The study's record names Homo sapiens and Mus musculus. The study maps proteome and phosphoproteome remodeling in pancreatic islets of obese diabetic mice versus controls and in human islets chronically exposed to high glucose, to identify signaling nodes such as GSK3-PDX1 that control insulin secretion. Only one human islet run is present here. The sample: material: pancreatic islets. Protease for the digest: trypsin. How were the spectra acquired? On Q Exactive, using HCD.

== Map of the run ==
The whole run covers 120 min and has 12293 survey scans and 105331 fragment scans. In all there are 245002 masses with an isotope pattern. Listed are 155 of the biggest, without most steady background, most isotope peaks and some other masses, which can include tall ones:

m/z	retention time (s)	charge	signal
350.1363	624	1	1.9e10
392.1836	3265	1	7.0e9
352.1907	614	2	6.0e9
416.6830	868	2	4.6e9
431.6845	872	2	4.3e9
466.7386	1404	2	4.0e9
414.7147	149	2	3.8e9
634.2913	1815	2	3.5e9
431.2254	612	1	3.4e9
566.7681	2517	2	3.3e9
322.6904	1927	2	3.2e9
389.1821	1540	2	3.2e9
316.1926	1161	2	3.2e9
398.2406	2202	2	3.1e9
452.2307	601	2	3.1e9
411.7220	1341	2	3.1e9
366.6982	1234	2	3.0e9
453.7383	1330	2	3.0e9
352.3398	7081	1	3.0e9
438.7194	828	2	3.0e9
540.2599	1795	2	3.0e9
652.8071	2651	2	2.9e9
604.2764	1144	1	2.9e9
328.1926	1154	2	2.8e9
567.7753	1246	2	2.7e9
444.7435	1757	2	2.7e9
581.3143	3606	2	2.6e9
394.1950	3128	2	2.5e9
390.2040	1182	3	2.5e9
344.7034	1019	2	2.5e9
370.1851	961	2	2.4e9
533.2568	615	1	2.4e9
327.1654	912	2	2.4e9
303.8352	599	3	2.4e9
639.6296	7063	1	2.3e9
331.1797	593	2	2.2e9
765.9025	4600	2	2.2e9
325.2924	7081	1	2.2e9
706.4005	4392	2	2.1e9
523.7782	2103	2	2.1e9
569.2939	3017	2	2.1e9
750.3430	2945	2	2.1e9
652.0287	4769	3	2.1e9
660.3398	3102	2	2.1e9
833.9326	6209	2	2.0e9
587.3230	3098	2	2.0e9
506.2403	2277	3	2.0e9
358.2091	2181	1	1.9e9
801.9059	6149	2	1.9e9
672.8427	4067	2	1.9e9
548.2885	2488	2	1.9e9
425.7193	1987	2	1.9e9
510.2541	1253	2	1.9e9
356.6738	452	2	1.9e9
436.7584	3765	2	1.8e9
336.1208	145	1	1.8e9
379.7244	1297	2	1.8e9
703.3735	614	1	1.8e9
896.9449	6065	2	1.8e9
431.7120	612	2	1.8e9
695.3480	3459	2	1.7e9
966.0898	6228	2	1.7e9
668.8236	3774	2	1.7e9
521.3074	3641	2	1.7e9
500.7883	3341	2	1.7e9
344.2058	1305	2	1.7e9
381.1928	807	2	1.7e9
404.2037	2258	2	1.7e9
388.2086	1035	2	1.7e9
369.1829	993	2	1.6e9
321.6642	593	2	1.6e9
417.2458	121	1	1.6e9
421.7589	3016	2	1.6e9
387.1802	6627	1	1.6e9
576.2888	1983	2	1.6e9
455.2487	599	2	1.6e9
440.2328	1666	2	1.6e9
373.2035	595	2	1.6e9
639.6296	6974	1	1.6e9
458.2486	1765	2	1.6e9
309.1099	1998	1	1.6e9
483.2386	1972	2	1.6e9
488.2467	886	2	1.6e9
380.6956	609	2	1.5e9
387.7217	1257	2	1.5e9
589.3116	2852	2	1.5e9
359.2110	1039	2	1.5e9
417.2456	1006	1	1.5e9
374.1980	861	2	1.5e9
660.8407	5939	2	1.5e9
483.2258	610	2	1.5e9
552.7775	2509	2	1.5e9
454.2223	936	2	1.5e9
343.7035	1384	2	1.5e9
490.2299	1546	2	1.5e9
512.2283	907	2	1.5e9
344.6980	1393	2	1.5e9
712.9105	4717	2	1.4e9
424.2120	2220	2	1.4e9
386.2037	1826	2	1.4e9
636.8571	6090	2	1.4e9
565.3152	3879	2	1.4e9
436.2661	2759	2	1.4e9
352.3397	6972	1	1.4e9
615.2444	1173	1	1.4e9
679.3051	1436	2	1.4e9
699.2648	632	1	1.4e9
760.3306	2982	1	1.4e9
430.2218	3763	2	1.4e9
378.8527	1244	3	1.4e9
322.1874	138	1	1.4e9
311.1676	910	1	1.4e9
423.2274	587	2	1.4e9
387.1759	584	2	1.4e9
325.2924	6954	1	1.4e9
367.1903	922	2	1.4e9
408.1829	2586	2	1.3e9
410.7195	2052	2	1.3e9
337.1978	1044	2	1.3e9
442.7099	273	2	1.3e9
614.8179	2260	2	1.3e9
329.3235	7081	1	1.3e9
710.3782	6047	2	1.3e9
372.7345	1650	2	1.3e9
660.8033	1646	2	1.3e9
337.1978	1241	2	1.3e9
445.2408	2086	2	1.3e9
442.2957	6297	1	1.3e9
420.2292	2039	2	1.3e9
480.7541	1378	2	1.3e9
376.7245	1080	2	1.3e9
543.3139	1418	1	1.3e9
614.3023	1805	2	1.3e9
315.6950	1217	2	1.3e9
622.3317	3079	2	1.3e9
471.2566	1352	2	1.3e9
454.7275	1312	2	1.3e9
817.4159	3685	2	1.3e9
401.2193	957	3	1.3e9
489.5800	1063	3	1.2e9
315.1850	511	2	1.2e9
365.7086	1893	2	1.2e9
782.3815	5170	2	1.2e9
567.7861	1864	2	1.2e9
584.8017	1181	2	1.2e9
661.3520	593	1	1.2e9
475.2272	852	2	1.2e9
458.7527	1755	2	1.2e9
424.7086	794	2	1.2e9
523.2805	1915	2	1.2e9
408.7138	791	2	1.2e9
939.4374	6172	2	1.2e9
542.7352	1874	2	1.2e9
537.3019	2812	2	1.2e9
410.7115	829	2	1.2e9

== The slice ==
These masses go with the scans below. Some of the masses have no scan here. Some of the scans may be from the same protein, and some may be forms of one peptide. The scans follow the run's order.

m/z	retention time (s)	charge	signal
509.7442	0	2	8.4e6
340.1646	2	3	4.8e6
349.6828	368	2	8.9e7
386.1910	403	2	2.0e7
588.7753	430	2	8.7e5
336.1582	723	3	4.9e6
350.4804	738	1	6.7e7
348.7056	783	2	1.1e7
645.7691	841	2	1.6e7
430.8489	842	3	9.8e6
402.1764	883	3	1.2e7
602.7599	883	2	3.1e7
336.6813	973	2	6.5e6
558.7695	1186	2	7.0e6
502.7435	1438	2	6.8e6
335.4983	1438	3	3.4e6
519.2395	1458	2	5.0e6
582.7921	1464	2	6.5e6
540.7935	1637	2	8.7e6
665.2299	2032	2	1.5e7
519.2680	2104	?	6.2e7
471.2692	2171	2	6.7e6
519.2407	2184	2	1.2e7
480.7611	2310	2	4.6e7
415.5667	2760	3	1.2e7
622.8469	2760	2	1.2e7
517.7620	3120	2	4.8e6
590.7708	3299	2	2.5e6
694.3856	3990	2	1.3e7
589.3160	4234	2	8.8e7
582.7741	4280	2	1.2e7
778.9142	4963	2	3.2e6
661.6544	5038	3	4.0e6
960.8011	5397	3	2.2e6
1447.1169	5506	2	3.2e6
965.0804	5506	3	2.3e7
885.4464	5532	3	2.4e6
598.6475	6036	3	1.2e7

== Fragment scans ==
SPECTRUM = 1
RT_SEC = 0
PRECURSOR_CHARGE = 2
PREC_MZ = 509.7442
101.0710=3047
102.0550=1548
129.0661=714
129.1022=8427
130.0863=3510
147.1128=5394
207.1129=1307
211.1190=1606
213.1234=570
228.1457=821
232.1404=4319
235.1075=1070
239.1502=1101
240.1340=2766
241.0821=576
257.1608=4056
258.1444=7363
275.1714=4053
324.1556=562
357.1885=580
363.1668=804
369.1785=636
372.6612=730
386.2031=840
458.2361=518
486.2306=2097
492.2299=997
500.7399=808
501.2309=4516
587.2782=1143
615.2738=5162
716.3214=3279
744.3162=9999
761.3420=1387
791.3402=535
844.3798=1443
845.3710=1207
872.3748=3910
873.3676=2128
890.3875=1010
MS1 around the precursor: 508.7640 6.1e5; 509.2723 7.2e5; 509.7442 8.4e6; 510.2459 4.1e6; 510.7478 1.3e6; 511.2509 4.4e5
Plausible peptides:
#1 AREEEEQK (confidence 99%)
From: 28 kDa heat- and acid-stable phosphoprotein (PDAP1, Q13442)
Identified fragments:
Q immonium 101.0710
E immonium 102.0550
y1-H2O 129.1022
y1-NH3 130.0863
y1 147.1128
b2-NH3 211.1190
b2 228.1457
b4-NH3^2 235.1075
y2-H2O 257.1608
y2-NH3 258.1444
y2 275.1714
b3 357.1885
b6^2 372.6612
y3-H2O 386.2031
a4 458.2361
b4 486.2306
precursor-H2O^2 500.7399
precursor-NH3^2 501.2309
a5 587.2782
b5 615.2738
a6 716.3214
b6 744.3162
y6 791.3402
a7 844.3798
b7 872.3748

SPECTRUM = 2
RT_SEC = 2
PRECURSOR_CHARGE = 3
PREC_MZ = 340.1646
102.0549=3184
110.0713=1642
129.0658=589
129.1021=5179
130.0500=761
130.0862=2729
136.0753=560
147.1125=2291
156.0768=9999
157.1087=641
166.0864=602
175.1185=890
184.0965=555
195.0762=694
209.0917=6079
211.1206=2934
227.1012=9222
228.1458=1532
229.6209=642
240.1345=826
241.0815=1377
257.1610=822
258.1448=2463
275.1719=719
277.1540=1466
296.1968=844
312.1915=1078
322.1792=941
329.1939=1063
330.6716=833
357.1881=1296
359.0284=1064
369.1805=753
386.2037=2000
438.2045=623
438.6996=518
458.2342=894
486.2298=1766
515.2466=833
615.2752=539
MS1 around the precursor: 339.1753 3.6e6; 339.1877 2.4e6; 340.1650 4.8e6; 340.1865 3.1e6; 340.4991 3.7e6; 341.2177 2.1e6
Same neutral mass as scan 1, in a different charge state and at about the same time. Recurring here: scan 1's b2, b3, b4, b5, y1 and y2.
Plausible peptides:
#1 AREEEEQK (confidence 99%)
From: 28 kDa heat- and acid-stable phosphoprotein (PDAP1, Q13442)
Identified fragments:
E immonium 102.0549
y1-H2O 129.1021
y1-NH3 130.0862
y1 147.1125
b2-NH3 211.1206
b2 228.1458
y2-H2O 257.1610
y2-NH3 258.1448
y2 275.1719
a3 329.1939
b3 357.1881
y3-H2O 386.2037
a4 458.2342
b4 486.2298
y4-H2O 515.2466
b5 615.2752

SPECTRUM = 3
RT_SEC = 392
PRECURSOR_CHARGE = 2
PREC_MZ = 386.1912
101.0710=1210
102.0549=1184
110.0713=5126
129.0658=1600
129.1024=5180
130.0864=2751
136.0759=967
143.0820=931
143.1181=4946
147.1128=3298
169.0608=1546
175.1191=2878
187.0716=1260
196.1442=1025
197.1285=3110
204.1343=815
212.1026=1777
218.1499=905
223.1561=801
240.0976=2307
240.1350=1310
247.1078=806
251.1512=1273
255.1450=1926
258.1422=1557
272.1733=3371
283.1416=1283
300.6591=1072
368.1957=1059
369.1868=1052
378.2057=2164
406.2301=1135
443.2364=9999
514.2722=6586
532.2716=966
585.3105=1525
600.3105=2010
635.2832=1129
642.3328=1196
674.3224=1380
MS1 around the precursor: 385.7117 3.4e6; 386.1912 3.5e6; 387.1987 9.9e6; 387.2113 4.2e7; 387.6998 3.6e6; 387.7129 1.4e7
Plausible peptides:
#1 EGAAGNPR (confidence 99%)
From: Adaptin ear-binding coat-associated protein 2 (NECAP2, Q9NVZ3)
Identified fragments:
internal-GA-CO 101.0710
a1 102.0549
internal-GA 129.0658
internal-AA 143.0820
b2-H2O 169.0608
y1 175.1191
b2 187.0716
internal-NP 212.1026
b3-H2O 240.0976
y2-NH3 255.1450
y2 272.1733
y3-NH3 369.1868
y4 443.2364
y5 514.2722
y6 585.3105
y7 642.3328

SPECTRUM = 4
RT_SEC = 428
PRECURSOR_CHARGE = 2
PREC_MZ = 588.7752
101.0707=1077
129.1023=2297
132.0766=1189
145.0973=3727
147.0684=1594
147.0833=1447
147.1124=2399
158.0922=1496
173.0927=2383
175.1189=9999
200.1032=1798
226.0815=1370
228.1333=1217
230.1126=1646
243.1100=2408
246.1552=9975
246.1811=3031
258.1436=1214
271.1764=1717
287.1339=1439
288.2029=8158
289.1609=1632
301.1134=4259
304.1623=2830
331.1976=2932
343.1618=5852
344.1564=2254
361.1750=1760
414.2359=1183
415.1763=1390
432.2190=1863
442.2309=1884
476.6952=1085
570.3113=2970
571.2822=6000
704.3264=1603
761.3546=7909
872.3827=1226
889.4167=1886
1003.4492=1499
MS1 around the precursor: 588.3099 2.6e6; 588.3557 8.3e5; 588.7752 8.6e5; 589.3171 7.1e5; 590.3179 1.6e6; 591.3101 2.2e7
Plausible peptides:
#1 TANQGNGTGEAR picked at isotope +1 (confidence 99%)
From: E3 ubiquitin-protein ligase HECTD3 (HECTD3, Q5T447)
Identified fragments:
Q immonium 101.0707
a2 145.0973
y1-NH3 158.0922
b2 173.0927
y1 175.1189
internal-NQ 243.1100
y2 246.1552
b3 287.1339
y7-NH3^2 344.1564
y4 432.2190
y7 704.3264
y8 761.3546
y9-NH3 872.3827
y9 889.4167
y10 1003.4492

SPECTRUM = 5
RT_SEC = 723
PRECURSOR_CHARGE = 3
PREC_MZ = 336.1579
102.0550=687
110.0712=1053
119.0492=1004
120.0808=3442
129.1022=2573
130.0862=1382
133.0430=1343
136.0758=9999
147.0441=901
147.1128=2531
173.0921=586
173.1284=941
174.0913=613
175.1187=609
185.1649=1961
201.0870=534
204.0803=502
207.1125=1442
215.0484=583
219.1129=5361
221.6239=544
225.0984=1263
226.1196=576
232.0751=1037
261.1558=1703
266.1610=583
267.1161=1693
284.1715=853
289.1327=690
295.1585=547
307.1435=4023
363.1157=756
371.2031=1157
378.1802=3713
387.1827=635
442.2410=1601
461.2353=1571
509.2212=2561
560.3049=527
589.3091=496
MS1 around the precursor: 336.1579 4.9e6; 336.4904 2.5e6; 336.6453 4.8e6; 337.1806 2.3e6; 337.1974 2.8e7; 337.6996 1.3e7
Plausible peptides:
#1 NESSFASHK (confidence 99%)
From: Regulator of microtubule dynamics protein 1 (RMDN1, Q96DB5)
Identified fragments:
E immonium 102.0550
H immonium 110.0712
F immonium 120.0808
y1-H2O 129.1022
y1-NH3 130.0862
y1 147.1128
y4^2 221.6239
y6^3 226.1196
y2-H2O 266.1610
y2 284.1715
y5^2 295.1585
y3 371.2031
y4 442.2410
y5 589.3091

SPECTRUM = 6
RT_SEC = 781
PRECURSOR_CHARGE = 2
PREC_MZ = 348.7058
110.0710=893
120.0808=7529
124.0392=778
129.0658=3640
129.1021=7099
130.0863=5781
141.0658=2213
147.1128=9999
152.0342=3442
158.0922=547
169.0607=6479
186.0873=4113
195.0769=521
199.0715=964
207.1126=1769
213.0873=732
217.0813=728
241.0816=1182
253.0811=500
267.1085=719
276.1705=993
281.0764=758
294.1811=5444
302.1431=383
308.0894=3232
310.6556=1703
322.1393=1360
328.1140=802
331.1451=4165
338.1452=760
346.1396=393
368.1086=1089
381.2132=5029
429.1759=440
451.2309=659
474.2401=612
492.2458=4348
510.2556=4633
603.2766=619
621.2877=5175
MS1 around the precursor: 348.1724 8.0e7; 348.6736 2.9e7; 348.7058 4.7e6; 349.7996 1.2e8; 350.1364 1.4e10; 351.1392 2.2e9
Plausible peptides:
#1 (pyro)-QGPKGVK (confidence 35%)
From: Collectin-10 (Colec10, Q8CF98, Mus musculus), if the peptide is right
Identified fragments:
y1-H2O 129.1021
y1-NH3 130.0863
a2 141.0658
y1 147.1128
b2-NH3 152.0342
b2 169.0607
b5 451.2309

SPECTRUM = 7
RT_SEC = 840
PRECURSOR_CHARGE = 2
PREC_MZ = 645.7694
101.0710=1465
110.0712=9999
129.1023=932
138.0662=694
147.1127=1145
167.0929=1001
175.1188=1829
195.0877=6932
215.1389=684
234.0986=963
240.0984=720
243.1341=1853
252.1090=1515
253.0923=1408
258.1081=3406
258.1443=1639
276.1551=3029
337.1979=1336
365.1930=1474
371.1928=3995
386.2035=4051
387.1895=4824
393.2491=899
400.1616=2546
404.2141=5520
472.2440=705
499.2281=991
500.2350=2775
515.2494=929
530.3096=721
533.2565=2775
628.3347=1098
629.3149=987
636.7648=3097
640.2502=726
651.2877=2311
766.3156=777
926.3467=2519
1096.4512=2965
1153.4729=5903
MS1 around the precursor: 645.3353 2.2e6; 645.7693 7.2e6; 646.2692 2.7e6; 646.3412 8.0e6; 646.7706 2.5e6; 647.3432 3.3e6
Plausible peptides:
#1 HGGIC(cam)DC(cam)QTSR (confidence 99%)
From: Mitochondrial-processing peptidase subunit alpha (PMPCA, Q10713)
Identified fragments:
Q immonium 101.0710
H immonium 110.0712
a2 167.0929
y1 175.1188
b2 195.0877
b3-H2O 234.0986
b3 252.1090
a4 337.1979
b4 365.1930
precursor-H2O^2 636.7648
b6 640.2502
y5 651.2877
y6 766.3156
y7 926.3467
y9 1096.4512
y10 1153.4729

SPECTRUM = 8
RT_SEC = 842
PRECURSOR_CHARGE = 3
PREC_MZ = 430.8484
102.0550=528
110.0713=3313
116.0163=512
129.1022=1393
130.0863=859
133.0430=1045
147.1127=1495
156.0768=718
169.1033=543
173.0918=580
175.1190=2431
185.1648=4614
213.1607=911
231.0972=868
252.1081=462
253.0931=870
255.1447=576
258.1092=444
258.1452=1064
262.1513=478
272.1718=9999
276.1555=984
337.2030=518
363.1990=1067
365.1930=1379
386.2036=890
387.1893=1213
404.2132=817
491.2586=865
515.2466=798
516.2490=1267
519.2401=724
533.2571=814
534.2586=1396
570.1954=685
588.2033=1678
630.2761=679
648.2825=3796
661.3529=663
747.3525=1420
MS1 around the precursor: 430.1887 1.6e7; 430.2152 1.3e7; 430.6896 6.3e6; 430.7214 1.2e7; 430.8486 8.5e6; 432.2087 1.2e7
Same neutral mass as scan 7, in a different charge state and at about the same time. The peaks in common include scan 7's b3, b4 and y1.
Plausible peptides:
#1 HGGIC(cam)DC(cam)QTSR (confidence 99%)
From: Mitochondrial-processing peptidase subunit alpha (PMPCA, Q10713)
Identified fragments:
H immonium 110.0713
C(cam) immonium 133.0430
y1 175.1190
b3 252.1081
y2 262.1513
y3 363.1990
b4 365.1930
y4 491.2586

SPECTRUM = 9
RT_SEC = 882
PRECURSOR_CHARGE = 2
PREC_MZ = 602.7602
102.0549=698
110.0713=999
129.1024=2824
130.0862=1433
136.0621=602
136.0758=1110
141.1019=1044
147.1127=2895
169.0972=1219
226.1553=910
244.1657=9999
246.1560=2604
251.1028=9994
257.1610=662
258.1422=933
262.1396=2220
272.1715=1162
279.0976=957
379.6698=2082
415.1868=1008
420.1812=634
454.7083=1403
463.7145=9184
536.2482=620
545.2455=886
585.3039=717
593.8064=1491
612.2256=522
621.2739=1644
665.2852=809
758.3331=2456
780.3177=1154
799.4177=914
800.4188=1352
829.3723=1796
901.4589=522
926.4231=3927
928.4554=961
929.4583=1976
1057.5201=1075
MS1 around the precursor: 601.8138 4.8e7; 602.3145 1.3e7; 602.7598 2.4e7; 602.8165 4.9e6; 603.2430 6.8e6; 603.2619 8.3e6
Plausible peptides:
#1 DYPAHTEEDK (confidence 99%)
From: Regulator of microtubule dynamics protein 1 (RMDN1, Q96DB5)
Identified fragments:
E immonium 102.0549
H immonium 110.0713
y1-H2O 129.1024
y1-NH3 130.0862
Y immonium 136.0758
internal-PA-CO 141.1019
y1 147.1127
internal-PA 169.0972
a2 251.1028
y2 262.1396
b2 279.0976
y6^2 379.6698
y7^2 415.1868
y8-H2O^2 454.7083
y8^2 463.7145
internal-PAHTE 536.2482
y9^2 545.2455
y5 621.2739
internal-PAHTEE 665.2852
y6 758.3331
y7 829.3723
y8 926.4231

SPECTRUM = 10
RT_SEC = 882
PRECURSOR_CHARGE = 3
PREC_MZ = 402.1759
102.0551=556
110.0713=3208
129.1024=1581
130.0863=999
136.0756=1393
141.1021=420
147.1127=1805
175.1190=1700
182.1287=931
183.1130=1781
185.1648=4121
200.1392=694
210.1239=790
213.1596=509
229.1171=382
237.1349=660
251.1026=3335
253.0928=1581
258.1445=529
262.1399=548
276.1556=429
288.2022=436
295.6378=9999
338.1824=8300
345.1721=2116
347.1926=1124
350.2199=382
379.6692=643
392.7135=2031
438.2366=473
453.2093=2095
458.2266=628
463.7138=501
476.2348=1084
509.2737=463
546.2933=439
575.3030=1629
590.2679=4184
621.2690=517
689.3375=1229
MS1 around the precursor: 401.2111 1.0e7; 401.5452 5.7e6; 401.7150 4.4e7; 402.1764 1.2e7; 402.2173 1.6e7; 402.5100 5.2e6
Same neutral mass as scan 9, in a different charge state and at about the same time. Recurring here: scan 9's y1, y2, y5, y6^2 and y8^2.
Plausible peptides:
#1 DYPAHTEEDK (confidence 99%)
From: Regulator of microtubule dynamics protein 1 (RMDN1, Q96DB5)
Identified fragments:
E immonium 102.0551
H immonium 110.0713
y1-H2O 129.1024
y1-NH3 130.0863
Y immonium 136.0756
y1 147.1127
a2 251.1026
y2 262.1399
y6^2 379.6692
y8^2 463.7138
y5 621.2690

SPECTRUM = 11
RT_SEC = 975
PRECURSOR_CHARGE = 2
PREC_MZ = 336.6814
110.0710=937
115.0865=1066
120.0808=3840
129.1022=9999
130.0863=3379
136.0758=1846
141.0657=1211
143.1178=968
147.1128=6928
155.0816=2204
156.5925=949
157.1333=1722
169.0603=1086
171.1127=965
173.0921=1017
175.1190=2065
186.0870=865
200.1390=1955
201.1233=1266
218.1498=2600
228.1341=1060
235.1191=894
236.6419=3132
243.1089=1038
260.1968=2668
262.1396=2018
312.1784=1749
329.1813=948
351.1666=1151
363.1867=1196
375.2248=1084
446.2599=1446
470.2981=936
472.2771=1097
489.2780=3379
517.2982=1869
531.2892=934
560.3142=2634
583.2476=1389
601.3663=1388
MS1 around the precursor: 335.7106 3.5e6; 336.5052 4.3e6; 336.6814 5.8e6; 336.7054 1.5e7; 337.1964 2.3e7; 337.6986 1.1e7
Plausible peptides:
#1 AEVGSPL (confidence 60%)
From: CDGSH iron-sulfur domain-containing protein 3, mitochondrial (CISD3, P0C7P0), if the peptide is right
Identified fragments:
a2 173.0921
y5 472.2771

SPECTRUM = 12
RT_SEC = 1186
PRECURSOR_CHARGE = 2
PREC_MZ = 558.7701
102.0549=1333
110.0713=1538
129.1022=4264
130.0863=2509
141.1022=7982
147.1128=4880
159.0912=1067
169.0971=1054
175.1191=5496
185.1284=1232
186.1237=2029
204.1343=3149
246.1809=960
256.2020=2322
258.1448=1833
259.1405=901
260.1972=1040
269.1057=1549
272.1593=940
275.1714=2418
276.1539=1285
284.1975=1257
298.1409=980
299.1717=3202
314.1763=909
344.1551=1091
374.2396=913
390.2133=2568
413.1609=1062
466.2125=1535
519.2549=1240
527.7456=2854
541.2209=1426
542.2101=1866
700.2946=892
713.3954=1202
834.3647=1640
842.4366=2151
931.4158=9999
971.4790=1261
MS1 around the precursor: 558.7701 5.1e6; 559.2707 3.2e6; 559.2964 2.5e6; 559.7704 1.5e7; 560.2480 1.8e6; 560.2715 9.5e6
Plausible peptides:
#1 (cam)-KPAEDEWGK (confidence 90%)
From: Ferritin light chain (FTL, P02792)
Identified fragments:
E immonium 102.0549
y1-H2O 129.1022
y1-NH3 130.0863
y1 147.1128
W immonium 159.0912
b1 186.1237
y2 204.1343
internal-PAE 298.1409
y3 390.2133
y8^2 466.2125
y4 519.2549
internal-PAEDE 542.2101
y7 834.3647
y8 931.4158

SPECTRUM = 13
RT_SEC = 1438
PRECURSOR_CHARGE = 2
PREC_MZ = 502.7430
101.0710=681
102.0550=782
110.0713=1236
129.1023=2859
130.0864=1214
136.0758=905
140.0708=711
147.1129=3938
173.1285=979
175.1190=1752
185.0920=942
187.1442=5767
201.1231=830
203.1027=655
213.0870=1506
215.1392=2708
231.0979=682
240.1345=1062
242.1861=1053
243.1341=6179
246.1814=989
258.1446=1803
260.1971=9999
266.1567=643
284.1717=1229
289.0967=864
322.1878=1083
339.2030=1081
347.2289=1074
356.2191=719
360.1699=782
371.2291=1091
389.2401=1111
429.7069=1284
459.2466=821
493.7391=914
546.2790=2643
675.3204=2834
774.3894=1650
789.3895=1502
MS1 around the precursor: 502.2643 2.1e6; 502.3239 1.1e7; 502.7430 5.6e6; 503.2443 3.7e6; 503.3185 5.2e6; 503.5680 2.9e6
Plausible peptides:
#1 ETVESHFR (confidence 99%)
From: Mechanosensitive cation channel TMEM63A (TMEM63A, O94886)
Identified fragments:
a1 102.0550
H immonium 110.0713
y1 175.1190
a2 203.1027
b2-H2O 213.0870
b2 231.0979
y2 322.1878
y7-NH3^2 429.7069
y3 459.2466
precursor-H2O^2 493.7391
y4 546.2790
y5 675.3204
y6 774.3894

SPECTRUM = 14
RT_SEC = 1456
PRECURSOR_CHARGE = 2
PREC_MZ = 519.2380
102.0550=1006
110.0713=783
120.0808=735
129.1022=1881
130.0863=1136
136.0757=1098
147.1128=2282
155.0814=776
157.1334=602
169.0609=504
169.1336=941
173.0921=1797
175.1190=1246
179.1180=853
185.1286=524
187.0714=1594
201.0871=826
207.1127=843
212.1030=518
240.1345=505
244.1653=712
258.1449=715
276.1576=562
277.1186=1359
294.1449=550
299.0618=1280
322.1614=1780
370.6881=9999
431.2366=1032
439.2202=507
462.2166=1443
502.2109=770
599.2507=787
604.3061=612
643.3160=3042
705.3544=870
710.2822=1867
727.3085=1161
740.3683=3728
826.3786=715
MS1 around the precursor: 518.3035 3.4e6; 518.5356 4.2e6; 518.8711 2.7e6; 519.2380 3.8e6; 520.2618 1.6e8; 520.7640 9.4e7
Plausible peptides:
#1 NPVQC(cam)YEK (confidence 99%)
From: THO complex subunit 1 (THOC1, Q96FV9)
Identified fragments:
E immonium 102.0550
y1-H2O 129.1022
y1-NH3 130.0863
Y immonium 136.0757
y1 147.1128
b2 212.1030
y2-H2O 258.1449
y2 276.1576
b3-NH3 294.1449
y3 439.2202
y7^2 462.2166
b5 599.2507
y5-NH3 710.2822
y5 727.3085
y6 826.3786

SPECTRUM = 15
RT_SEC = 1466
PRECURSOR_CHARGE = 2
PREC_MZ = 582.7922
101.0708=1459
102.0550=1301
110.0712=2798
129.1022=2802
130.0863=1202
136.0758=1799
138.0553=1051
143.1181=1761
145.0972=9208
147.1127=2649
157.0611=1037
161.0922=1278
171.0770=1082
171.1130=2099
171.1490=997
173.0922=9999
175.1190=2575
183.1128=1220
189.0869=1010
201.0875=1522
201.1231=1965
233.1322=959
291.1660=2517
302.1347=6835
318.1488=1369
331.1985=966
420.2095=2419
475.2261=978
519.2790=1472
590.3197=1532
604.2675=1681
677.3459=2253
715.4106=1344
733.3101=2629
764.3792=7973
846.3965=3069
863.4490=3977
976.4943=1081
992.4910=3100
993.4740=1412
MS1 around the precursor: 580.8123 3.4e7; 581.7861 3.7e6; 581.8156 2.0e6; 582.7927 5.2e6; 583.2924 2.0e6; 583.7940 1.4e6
Plausible peptides:
#1 TSSSSPLSSPSK (confidence 90%)
From: Testis-expressed protein 2 (TEX2, Q8IWB9)
Identified fragments:
y1-H2O 129.1022
y1-NH3 130.0863
y1 147.1127
a2 161.0922
b2-H2O 171.0770
b2 189.0869
y3 331.1985
y10 976.4943

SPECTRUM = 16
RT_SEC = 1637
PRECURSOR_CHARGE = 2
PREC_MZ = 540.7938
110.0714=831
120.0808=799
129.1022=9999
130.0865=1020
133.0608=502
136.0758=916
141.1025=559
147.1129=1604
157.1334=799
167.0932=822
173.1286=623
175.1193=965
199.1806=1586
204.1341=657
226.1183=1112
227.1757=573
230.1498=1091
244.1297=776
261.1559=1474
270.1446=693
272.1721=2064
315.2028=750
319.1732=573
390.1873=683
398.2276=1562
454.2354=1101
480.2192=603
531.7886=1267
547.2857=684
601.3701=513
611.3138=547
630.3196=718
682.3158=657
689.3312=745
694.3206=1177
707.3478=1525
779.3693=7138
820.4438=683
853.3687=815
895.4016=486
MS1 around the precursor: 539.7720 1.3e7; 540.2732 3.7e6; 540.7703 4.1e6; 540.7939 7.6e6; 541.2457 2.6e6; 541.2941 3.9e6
Plausible peptides: unidentified

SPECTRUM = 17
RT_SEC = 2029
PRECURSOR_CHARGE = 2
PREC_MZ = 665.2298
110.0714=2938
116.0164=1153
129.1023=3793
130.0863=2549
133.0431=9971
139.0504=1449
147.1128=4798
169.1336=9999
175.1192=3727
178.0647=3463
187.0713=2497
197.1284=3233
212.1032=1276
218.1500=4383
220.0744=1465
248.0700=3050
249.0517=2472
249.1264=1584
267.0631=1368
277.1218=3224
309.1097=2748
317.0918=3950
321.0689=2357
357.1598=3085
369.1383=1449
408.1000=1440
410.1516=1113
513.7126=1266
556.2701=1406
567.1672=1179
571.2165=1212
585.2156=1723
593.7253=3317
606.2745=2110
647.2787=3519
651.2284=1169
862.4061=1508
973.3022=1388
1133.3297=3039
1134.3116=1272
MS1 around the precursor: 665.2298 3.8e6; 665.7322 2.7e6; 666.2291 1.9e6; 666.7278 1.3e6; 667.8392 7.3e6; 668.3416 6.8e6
Plausible peptides: unassigned

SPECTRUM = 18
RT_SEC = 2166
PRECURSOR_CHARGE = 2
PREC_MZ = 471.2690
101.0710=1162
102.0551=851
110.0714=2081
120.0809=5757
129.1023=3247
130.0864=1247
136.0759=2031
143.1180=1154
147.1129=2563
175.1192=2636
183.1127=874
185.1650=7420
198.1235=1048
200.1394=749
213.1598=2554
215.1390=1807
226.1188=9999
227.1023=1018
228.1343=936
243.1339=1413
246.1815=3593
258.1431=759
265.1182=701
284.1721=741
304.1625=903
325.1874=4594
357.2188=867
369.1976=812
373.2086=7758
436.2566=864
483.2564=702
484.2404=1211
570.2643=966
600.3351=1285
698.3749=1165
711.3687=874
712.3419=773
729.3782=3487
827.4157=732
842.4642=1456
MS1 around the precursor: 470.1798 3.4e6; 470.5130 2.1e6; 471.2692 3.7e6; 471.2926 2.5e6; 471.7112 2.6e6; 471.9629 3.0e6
Plausible peptides:
#1 VLEVQPEK (confidence 99%)
From: Pumilio homolog 3 (PUM3, Q15397)
Identified fragments:
Q immonium 101.0710
E immonium 102.0551
y1-H2O 129.1023
y1-NH3 130.0864
y1 147.1129
a2 185.1650
b2 213.1598
y2-H2O 258.1431
internal-VQP 325.1874
y3 373.2086
y4-H2O 483.2564
y4-NH3 484.2404
y5 600.3351
y6-H2O 711.3687
y6 729.3782
y7 842.4642

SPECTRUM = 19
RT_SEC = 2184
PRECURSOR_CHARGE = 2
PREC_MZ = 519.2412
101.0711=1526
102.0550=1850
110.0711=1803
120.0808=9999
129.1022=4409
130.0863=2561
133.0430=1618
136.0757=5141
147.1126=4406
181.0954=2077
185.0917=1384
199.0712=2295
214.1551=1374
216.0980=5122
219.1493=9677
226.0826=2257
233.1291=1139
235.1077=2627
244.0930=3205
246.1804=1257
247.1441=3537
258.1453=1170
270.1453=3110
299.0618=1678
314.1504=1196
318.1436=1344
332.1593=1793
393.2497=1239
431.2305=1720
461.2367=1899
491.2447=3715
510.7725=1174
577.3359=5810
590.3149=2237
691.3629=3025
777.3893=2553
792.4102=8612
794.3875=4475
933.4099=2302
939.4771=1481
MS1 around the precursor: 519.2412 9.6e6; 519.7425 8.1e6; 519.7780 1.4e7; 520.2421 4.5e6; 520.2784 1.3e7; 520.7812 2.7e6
Plausible peptides:
#1 NEGC(cam)PSFVK (confidence 99%)
From: THO complex subunit 1 (THOC1, Q96FV9)
Identified fragments:
E immonium 102.0550
F immonium 120.0808
y1-H2O 129.1022
y1-NH3 130.0863
C(cam) immonium 133.0430
y1 147.1126
a2 216.0980
b2-H2O 226.0826
b2 244.0930
y2 246.1804
internal-PSF-H2O 314.1504
internal-PSF 332.1593
y3 393.2497
internal-PSFV 431.2305
y5 577.3359
y7 794.3875
Likely interfering peptide: VFTTVGSAEK [z=2] - b2 247.1441, y5 491.2447, y6 590.3149, y7 691.3629, y8 792.4102, y9 939.4771

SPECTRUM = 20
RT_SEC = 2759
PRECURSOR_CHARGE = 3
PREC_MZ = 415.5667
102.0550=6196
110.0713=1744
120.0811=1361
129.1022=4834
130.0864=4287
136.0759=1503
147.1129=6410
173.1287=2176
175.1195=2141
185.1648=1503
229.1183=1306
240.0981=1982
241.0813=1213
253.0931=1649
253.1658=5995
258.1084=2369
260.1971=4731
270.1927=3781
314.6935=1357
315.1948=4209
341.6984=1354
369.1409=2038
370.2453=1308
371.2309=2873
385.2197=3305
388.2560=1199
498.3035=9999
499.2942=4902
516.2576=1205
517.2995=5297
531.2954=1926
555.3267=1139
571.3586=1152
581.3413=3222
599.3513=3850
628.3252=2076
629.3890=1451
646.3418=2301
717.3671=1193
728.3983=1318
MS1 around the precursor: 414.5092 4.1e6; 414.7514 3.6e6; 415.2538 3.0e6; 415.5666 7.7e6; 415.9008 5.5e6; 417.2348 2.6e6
Plausible peptides:
#1 IRLDTEEQLK (confidence 99%)
From: Polyribonucleotide nucleotidyltransferase 1, mitochondrial (PNPT1, Q8TCS8)
Identified fragments:
E immonium 102.0550
y1-H2O 129.1022
y1-NH3 130.0864
y1 147.1129
internal-LD 229.1183
internal-EQ-H2O 240.0981
b2-NH3 253.1658
internal-EQ 258.1084
y2 260.1971
b2 270.1927
y3-H2O 370.2453
y3-NH3 371.2309
internal-RLD 385.2197
y3 388.2560
b4 498.3035
y4 517.2995
a5 571.3586
b5-H2O 581.3413
b5 599.3513
y5-H2O 628.3252
y5 646.3418
b6 728.3983

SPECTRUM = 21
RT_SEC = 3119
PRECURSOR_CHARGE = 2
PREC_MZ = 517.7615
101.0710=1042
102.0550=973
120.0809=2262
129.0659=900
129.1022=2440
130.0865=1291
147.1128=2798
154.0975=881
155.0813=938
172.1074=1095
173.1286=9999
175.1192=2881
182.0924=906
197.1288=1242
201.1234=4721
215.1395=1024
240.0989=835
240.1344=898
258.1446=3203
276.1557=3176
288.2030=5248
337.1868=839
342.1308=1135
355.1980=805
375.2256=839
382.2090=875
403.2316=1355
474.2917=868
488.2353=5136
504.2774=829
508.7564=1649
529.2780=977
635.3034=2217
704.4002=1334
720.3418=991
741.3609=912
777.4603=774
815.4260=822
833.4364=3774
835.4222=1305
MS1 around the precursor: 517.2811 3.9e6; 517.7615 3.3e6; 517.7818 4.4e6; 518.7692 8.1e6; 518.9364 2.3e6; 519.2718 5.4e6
Plausible peptides:
#1 QASLFPDEK (confidence 99%)
From: Exosome complex component 10 (EXOSC10, Q01780)
Identified fragments:
a1 101.0710
E immonium 102.0550
F immonium 120.0809
y1-H2O 129.1022
y1-NH3 130.0865
y1 147.1128
a2 172.1074
b2-H2O 182.0924
y2-H2O 258.1446
y2 276.1557
internal-PDE 342.1308
b4-H2O 382.2090
y4 488.2353
precursor-H2O^2 508.7564
b5-H2O 529.2780
y5 635.3034
b7-H2O 741.3609
y7 835.4222

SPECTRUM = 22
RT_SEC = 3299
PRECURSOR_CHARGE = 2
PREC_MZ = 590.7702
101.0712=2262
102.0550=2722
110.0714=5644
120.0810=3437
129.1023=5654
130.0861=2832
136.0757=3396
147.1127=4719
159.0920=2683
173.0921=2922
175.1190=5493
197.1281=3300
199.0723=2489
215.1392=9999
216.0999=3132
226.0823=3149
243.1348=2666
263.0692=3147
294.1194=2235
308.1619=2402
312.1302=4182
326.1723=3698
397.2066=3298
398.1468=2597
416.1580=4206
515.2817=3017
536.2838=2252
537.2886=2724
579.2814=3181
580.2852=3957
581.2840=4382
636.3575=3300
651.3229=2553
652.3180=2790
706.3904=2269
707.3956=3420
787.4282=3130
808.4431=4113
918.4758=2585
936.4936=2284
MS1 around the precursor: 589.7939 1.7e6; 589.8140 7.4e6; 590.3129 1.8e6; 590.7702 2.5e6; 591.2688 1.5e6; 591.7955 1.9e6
Plausible peptides:
#1 M(ox)DMEEIIQR (confidence 90%)
From: Polyadenylate-binding protein-interacting protein 1 (PAIP1, Q9H074)
Identified fragments:
Q immonium 101.0712
E immonium 102.0550
y1 175.1190
b2-CH4SO 199.0723
b2 263.0692
y6 787.4282
y7 918.4758

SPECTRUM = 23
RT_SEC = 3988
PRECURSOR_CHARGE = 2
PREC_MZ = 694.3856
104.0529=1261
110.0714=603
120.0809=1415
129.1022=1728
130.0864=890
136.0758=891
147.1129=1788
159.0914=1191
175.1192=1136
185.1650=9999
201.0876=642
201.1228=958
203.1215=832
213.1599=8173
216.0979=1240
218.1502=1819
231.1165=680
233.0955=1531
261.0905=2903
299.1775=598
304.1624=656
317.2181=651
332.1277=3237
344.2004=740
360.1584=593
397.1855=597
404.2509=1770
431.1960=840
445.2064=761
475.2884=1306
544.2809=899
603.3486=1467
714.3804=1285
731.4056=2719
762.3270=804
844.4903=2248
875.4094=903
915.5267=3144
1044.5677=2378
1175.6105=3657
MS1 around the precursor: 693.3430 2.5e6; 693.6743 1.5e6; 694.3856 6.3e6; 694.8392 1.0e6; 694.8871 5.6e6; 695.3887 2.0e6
Plausible peptides:
#1 IVMEAIQQASVAK (confidence 99%)
From: Polyribonucleotide nucleotidyltransferase 1, mitochondrial (PNPT1, Q8TCS8)
Identified fragments:
M immonium 104.0529
y1-H2O 129.1022
y1-NH3 130.0864
y1 147.1129
a2 185.1650
internal-EA 201.0876
y2-NH3 201.1228
internal-VM-CO 203.1215
b2 213.1599
y2 218.1502
internal-VM 231.1165
internal-ME-CO 233.0955
internal-ME 261.0905
y3 317.2181
internal-MEA 332.1277
b3 344.2004
internal-VME 360.1584
y4 404.2509
internal-VMEA 431.1960
y5 475.2884
b5 544.2809
y6 603.3486
y7-NH3 714.3804
y7 731.4056
y8 844.4903
y9 915.5267
y10 1044.5677
y11 1175.6105

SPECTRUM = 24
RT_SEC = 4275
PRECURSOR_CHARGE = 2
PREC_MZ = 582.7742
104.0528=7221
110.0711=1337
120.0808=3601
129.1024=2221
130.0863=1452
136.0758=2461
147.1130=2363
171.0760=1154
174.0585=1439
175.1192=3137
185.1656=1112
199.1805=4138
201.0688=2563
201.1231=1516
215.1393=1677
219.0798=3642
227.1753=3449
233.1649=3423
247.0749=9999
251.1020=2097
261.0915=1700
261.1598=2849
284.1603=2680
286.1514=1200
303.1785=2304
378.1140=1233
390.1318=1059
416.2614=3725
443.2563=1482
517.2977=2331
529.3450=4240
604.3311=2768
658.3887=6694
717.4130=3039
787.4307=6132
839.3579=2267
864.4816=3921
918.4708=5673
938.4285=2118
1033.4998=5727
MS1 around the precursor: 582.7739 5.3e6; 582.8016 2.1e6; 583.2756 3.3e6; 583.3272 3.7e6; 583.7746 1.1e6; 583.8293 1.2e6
Against scan 22, the neutral mass is about 15.99 Da lighter. Recurring here: scan 22's y1, y6 and y7. Moved by the same mass: that scan's b2 to 247.0749.
Plausible peptides:
#1 MDMEEIIQR (confidence 99%)
From: Polyadenylate-binding protein-interacting protein 1 (PAIP1, Q9H074)
Identified fragments:
M immonium 104.0528
y1 175.1192
internal-II-CO 199.1805
a2 219.0798
internal-II 227.1753
b2 247.0749
internal-ME 261.0915
y2-NH3 286.1514
y2 303.1785
b3 378.1140
internal-MEE 390.1318
y3 416.2614
y4 529.3450
y5 658.3887
y6 787.4307
y7 918.4708
y8 1033.4998

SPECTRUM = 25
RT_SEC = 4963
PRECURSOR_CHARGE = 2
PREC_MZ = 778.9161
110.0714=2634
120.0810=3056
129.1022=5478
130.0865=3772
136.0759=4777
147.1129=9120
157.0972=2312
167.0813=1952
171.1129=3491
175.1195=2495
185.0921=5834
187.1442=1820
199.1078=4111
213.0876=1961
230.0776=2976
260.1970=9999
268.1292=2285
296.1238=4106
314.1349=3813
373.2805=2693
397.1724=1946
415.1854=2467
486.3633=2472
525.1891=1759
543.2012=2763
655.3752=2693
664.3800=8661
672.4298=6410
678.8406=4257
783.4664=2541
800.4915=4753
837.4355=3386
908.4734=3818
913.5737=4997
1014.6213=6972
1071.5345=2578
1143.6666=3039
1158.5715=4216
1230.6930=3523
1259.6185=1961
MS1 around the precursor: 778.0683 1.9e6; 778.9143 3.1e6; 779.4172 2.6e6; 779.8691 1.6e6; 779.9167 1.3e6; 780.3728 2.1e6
Plausible peptides:
#1 GGDPSETLQGELILK (confidence 99%)
From: Rho guanine nucleotide exchange factor 18 (ARHGEF18, Q6ZSZ5)
Identified fragments:
y1-H2O 129.1022
y1-NH3 130.0865
y1 147.1129
internal-PS-CO 157.0972
internal-PS-H2O 167.0813
internal-PS 185.0921
internal-DP 213.0876
b3 230.0776
y2 260.1970
internal-PSE-H2O 296.1238
internal-PSE 314.1349
y3 373.2805
internal-PSET 415.1854
y4 486.3633
b6-H2O 525.1891
b6 543.2012
y12-H2O^2 655.3752
y12^2 664.3800
y6 672.4298
y7-NH3 783.4664
y7 800.4915
y8 913.5737
y9 1014.6213
y10 1143.6666
y11 1230.6930
Likely interfering peptide: SDPTSYAGYIEDLK [z=2] - y7 837.4355, y8 908.4734, y9 1071.5345, y10 1158.5715, y11 1259.6185

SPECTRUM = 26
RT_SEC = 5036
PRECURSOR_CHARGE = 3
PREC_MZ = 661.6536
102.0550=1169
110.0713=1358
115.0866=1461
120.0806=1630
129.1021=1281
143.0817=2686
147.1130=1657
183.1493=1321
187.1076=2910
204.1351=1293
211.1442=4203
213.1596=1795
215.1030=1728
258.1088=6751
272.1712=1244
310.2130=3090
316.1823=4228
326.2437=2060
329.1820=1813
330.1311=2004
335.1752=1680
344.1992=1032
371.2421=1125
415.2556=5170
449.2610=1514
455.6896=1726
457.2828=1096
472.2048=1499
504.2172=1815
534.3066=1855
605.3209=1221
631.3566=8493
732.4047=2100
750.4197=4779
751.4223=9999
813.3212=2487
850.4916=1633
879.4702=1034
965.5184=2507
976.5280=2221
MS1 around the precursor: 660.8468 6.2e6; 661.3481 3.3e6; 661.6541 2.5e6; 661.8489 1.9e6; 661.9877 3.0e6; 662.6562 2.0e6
Plausible peptides:
#1 GSEAEAHMPPPFTPYVPR (confidence 99%)
From: Mechanosensitive cation channel TMEM63A (TMEM63A, O94886)
Identified fragments:
E immonium 102.0550
H immonium 110.0713
F immonium 120.0806
y2 272.1712
y5^2 316.1823
internal-EAE 330.1311
y3 371.2421
b9^2 455.6896
b10^2 504.2172
y4 534.3066
y5 631.3566
y6 732.4047
b8 813.3212
y7 879.4702
y8 976.5280

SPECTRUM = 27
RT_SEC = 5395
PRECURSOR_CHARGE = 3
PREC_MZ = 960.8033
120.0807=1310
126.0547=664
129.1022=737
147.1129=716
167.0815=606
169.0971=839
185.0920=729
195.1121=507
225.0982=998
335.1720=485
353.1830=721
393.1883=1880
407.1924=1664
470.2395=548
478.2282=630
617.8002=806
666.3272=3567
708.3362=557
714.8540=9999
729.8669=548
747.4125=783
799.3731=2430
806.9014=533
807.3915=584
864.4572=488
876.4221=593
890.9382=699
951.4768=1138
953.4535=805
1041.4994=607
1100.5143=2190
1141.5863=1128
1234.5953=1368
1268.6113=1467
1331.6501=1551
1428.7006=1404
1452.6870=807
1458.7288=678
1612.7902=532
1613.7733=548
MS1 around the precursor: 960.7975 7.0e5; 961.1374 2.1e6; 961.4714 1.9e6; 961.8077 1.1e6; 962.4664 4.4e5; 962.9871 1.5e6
Plausible peptides:
#1 HSPAPPPDPGFPAPSPPPADSPSEGFSLK (confidence 90%)
From: Rho guanine nucleotide exchange factor 18 (ARHGEF18, Q6ZSZ5)
Identified fragments:
F immonium 120.0807
y1-H2O 129.1022
y1 147.1129
internal-SP-H2O 167.0815
internal-PA 169.0971
internal-SP 185.0920
internal-PP 195.1121
b2 225.0982
internal-SPAP 353.1830
b4 393.1883
internal-PPPD 407.1924
internal-PGFPA 470.2395
internal-PPPAD 478.2282
y12^2 617.8002
y13^2 666.3272
y14^2 714.8540
b8 799.3731
y16^2 806.9014
y18^2 890.9382
y9 951.4768
b10 953.4535
b11 1100.5143
y12 1234.5953
b13 1268.6113
y13 1331.6501
y14 1428.7006
b15 1452.6870
y16 1612.7902

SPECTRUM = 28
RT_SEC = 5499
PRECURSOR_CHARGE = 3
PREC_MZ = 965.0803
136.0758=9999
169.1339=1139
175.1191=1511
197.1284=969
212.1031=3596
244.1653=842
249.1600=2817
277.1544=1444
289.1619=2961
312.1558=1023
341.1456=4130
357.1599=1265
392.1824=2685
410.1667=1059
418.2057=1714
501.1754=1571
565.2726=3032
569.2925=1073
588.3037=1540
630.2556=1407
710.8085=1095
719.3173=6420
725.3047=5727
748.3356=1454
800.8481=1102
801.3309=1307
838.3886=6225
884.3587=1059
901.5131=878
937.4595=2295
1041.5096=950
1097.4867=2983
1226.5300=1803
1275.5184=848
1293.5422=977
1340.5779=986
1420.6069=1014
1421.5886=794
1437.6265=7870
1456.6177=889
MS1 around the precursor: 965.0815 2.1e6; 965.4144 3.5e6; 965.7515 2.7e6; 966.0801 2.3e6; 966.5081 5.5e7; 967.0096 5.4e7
Plausible peptides:
#1 IYDPVC(cam)GTDGNTYPNEC(cam)VLC(cam)FENR (confidence 99%)
From: Serine protease inhibitor Kazal-type 1 (SPINK1, P00995)
Identified fragments:
Y immonium 136.0758
internal-PV-CO 169.1339
y1 175.1191
internal-PV 197.1284
internal-PN 212.1031
a2 249.1600
b2 277.1544
y2 289.1619
internal-DPV 312.1558
internal-PNE 341.1456
internal-PVC(cam) 357.1599
b3 392.1824
y3 418.2057
internal-PNEC(cam) 501.1754
y4 565.2726
b5 588.3037
internal-PVC(cam)GTD 630.2556
y11-NH3^2 710.8085
y11^2 719.3173
y5 725.3047
b6 748.3356
y12^2 800.8481
y6 838.3886
y7 937.4595
y8 1097.4867
y9 1226.5300
b12 1293.5422
y10 1340.5779
y11-NH3 1420.6069
y11 1437.6265
b13 1456.6177

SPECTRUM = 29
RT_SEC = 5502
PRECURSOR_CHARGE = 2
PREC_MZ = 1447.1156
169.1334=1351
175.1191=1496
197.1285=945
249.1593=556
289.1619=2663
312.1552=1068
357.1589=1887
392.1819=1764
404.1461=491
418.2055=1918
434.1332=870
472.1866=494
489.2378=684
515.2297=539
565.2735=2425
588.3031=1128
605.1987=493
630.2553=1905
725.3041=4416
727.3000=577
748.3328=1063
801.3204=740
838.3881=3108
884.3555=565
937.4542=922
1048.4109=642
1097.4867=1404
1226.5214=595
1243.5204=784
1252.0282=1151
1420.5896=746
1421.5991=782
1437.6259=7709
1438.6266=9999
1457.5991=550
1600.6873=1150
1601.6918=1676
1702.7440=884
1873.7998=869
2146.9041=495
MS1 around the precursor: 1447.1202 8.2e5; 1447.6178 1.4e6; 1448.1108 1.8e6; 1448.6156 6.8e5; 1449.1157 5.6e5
The same neutral mass as scan 28, at another charge and at about the same time. The peaks in common include scan 28's y3, y4, y5, y6, y7, y8, y9 and y11.
Plausible peptides:
#1 IYDPVC(cam)GTDGNTYPNEC(cam)VLC(cam)FENR (confidence 99%)
From: Serine protease inhibitor Kazal-type 1 (SPINK1, P00995)
Identified fragments:
internal-PV-CO 169.1334
y1 175.1191
internal-PV 197.1285
a2 249.1593
y2 289.1619
internal-DPV 312.1552
internal-PVC(cam) 357.1589
b3 392.1819
y3 418.2055
internal-C(cam)GTD 434.1332
internal-DPVC(cam) 472.1866
b4 489.2378
internal-PVC(cam)GT 515.2297
y4 565.2735
b5 588.3031
internal-PVC(cam)GTD 630.2553
y5 725.3041
b6 748.3328
y6 838.3881
y7 937.4542
y8 1097.4867
y9 1226.5214
y11-NH3 1420.5896
y11-NH3 isotope 1421.5991
y11 1437.6259
y11 isotope 1438.6266
y12 1600.6873
y12 isotope 1601.6918

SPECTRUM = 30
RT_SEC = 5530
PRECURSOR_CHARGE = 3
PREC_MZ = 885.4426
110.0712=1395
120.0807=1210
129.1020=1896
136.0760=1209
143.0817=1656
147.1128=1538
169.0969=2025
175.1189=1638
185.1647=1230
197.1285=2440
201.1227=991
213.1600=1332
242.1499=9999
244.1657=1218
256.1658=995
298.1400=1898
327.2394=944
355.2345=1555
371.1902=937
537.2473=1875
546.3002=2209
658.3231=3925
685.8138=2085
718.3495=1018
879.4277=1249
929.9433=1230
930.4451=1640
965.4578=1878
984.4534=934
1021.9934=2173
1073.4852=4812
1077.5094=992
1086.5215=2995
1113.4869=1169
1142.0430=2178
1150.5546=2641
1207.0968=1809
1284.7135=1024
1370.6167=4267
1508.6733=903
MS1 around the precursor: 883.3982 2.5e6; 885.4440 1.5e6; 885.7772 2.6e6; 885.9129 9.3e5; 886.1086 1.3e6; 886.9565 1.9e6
Plausible peptides:
#1 AAVLQELATHLHPAEPEEGDSNVAR (confidence 99%)
From: Protein LRATD2 (LRATD2, Q96KN1)
Identified fragments:
H immonium 110.0712
b2 143.0817
internal-PA 169.0969
y1 175.1189
internal-VL-CO 185.1647
internal-VL 213.1600
b3 242.1499
internal-PAE 298.1400
a4 327.2394
b4 355.2345
internal-LQE 371.1902
y10^2 537.2473
y5 546.3002
y13^2 685.8138
y7 718.3495
y17^2 929.9433
y17^2 isotope 930.4451
y18^2 965.4578
y19^2 1021.9934
y10 1073.4852
y20-H2O^2 1077.5094
y20^2 1086.5215
y21-NH3^2 1142.0430
y21^2 1150.5546
y22^2 1207.0968
b12 1284.7135
y13 1370.6167

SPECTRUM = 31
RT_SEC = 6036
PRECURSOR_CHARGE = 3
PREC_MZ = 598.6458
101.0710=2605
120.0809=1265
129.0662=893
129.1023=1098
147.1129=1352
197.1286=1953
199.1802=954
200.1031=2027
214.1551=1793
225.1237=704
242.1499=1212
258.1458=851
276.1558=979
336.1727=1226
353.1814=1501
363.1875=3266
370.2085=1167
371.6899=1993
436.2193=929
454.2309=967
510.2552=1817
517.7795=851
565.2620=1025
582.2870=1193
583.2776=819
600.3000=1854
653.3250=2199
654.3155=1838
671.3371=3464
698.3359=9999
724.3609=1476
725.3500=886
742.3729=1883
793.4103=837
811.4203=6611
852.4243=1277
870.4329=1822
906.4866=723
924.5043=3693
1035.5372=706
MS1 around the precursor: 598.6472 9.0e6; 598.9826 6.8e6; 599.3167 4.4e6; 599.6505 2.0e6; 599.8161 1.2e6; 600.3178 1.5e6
Plausible peptides:
#1 QIQTEAAQLLTSFSEK (confidence 99%)
From: Regulator of microtubule dynamics protein 1 (RMDN1, Q96DB5)
Identified fragments:
a1 101.0710
F immonium 120.0809
y1-H2O 129.1023
y1 147.1129
internal-AQ 200.1031
a2 214.1551
b2-NH3 225.1237
b2 242.1499
y2-H2O 258.1458
y2 276.1558
b3-NH3 353.1814
y3 363.1875
b3 370.2085
b4-NH3 454.2309
y4 510.2552
y9-H2O^2 517.7795
b5-H2O 582.2870
b5-NH3 583.2776
b5 600.3000
b6-H2O 653.3250
b6-NH3 654.3155
b6 671.3371
y6 698.3359
b7-H2O 724.3609
b7-NH3 725.3500
b7 742.3729
y7-H2O 793.4103
y7 811.4203
b8-H2O 852.4243
b8 870.4329
y8-H2O 906.4866
y8 924.5043
y9-NH3 1035.5372

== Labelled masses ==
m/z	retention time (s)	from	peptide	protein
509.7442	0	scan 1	AREEEEQK	PDAP1
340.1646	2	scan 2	AREEEEQK	PDAP1
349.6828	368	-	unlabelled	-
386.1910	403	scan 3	EGAAGNPR	NECAP2
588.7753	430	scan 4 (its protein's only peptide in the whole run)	TANQGNGTGEAR picked at isotope +1	HECTD3 (rests on one peptide)
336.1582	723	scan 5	NESSFASHK	RMDN1
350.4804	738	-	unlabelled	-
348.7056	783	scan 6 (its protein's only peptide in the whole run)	(pyro)-QGPKGVK (only a guess)	Colec10, if the peptide is right (rests on one peptide)
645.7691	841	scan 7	HGGIC(cam)DC(cam)QTSR	PMPCA
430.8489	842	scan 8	HGGIC(cam)DC(cam)QTSR	PMPCA
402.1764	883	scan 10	DYPAHTEEDK	RMDN1
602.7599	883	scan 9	DYPAHTEEDK	RMDN1
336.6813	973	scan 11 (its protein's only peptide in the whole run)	AEVGSPL (uncertain)	CISD3, if the peptide is right (rests on one peptide)
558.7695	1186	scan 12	(cam)-KPAEDEWGK	FTL
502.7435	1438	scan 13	ETVESHFR	TMEM63A
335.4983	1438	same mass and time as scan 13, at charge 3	ETVESHFR	TMEM63A
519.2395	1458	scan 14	NPVQC(cam)YEK	THOC1
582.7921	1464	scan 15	TSSSSPLSSPSK	TEX2
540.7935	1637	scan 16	unlabelled	-
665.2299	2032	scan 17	unlabelled	-
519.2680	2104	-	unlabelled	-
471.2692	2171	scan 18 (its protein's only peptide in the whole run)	VLEVQPEK	PUM3 (rests on one peptide)
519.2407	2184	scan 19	NEGC(cam)PSFVK	THOC1
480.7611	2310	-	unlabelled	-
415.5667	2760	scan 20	IRLDTEEQLK	PNPT1
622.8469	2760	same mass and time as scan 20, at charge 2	IRLDTEEQLK	PNPT1
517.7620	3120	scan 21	QASLFPDEK	EXOSC10
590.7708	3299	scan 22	M(ox)DMEEIIQR	PAIP1
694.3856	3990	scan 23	IVMEAIQQASVAK	PNPT1
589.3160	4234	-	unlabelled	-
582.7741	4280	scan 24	MDMEEIIQR	PAIP1
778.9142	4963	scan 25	GGDPSETLQGELILK	ARHGEF18
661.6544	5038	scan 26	GSEAEAHMPPPFTPYVPR	TMEM63A
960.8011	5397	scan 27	HSPAPPPDPGFPAPSPPPADSPSEGFSLK	ARHGEF18
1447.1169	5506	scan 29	IYDPVC(cam)GTDGNTYPNEC(cam)VLC(cam)FENR	SPINK1
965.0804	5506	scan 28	IYDPVC(cam)GTDGNTYPNEC(cam)VLC(cam)FENR	SPINK1
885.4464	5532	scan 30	AAVLQELATHLHPAEPEEGDSNVAR	LRATD2
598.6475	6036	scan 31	QIQTEAAQLLTSFSEK	RMDN1

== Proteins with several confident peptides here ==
- Scans 5, 9, 10 and 31: 3 peptides of Regulator of microtubule dynamics protein 1 (RMDN1, Q96DB5). These scans cover residues 157-165 and 288-313 of its 314 residues.
- Scans 13 and 26: 2 peptides of Mechanosensitive cation channel TMEM63A (TMEM63A, O94886). These scans cover residues 242-249 and 738-755 of its 807 residues.
- Scans 14 and 19: 2 peptides of THO complex subunit 1 (THOC1, Q96FV9). These scans cover residues 247-254 and 393-401 of its 657 residues.
- Scans 20 and 23: 2 peptides of Polyribonucleotide nucleotidyltransferase 1, mitochondrial (PNPT1, Q8TCS8). These scans cover residues 316-325 and 570-582 of its 783 residues.
- Scans 25 and 27: 2 peptides of Rho guanine nucleotide exchange factor 18 (ARHGEF18, Q6ZSZ5). These scans cover residues 859-873 and 1298-1326 of its 1361 residues.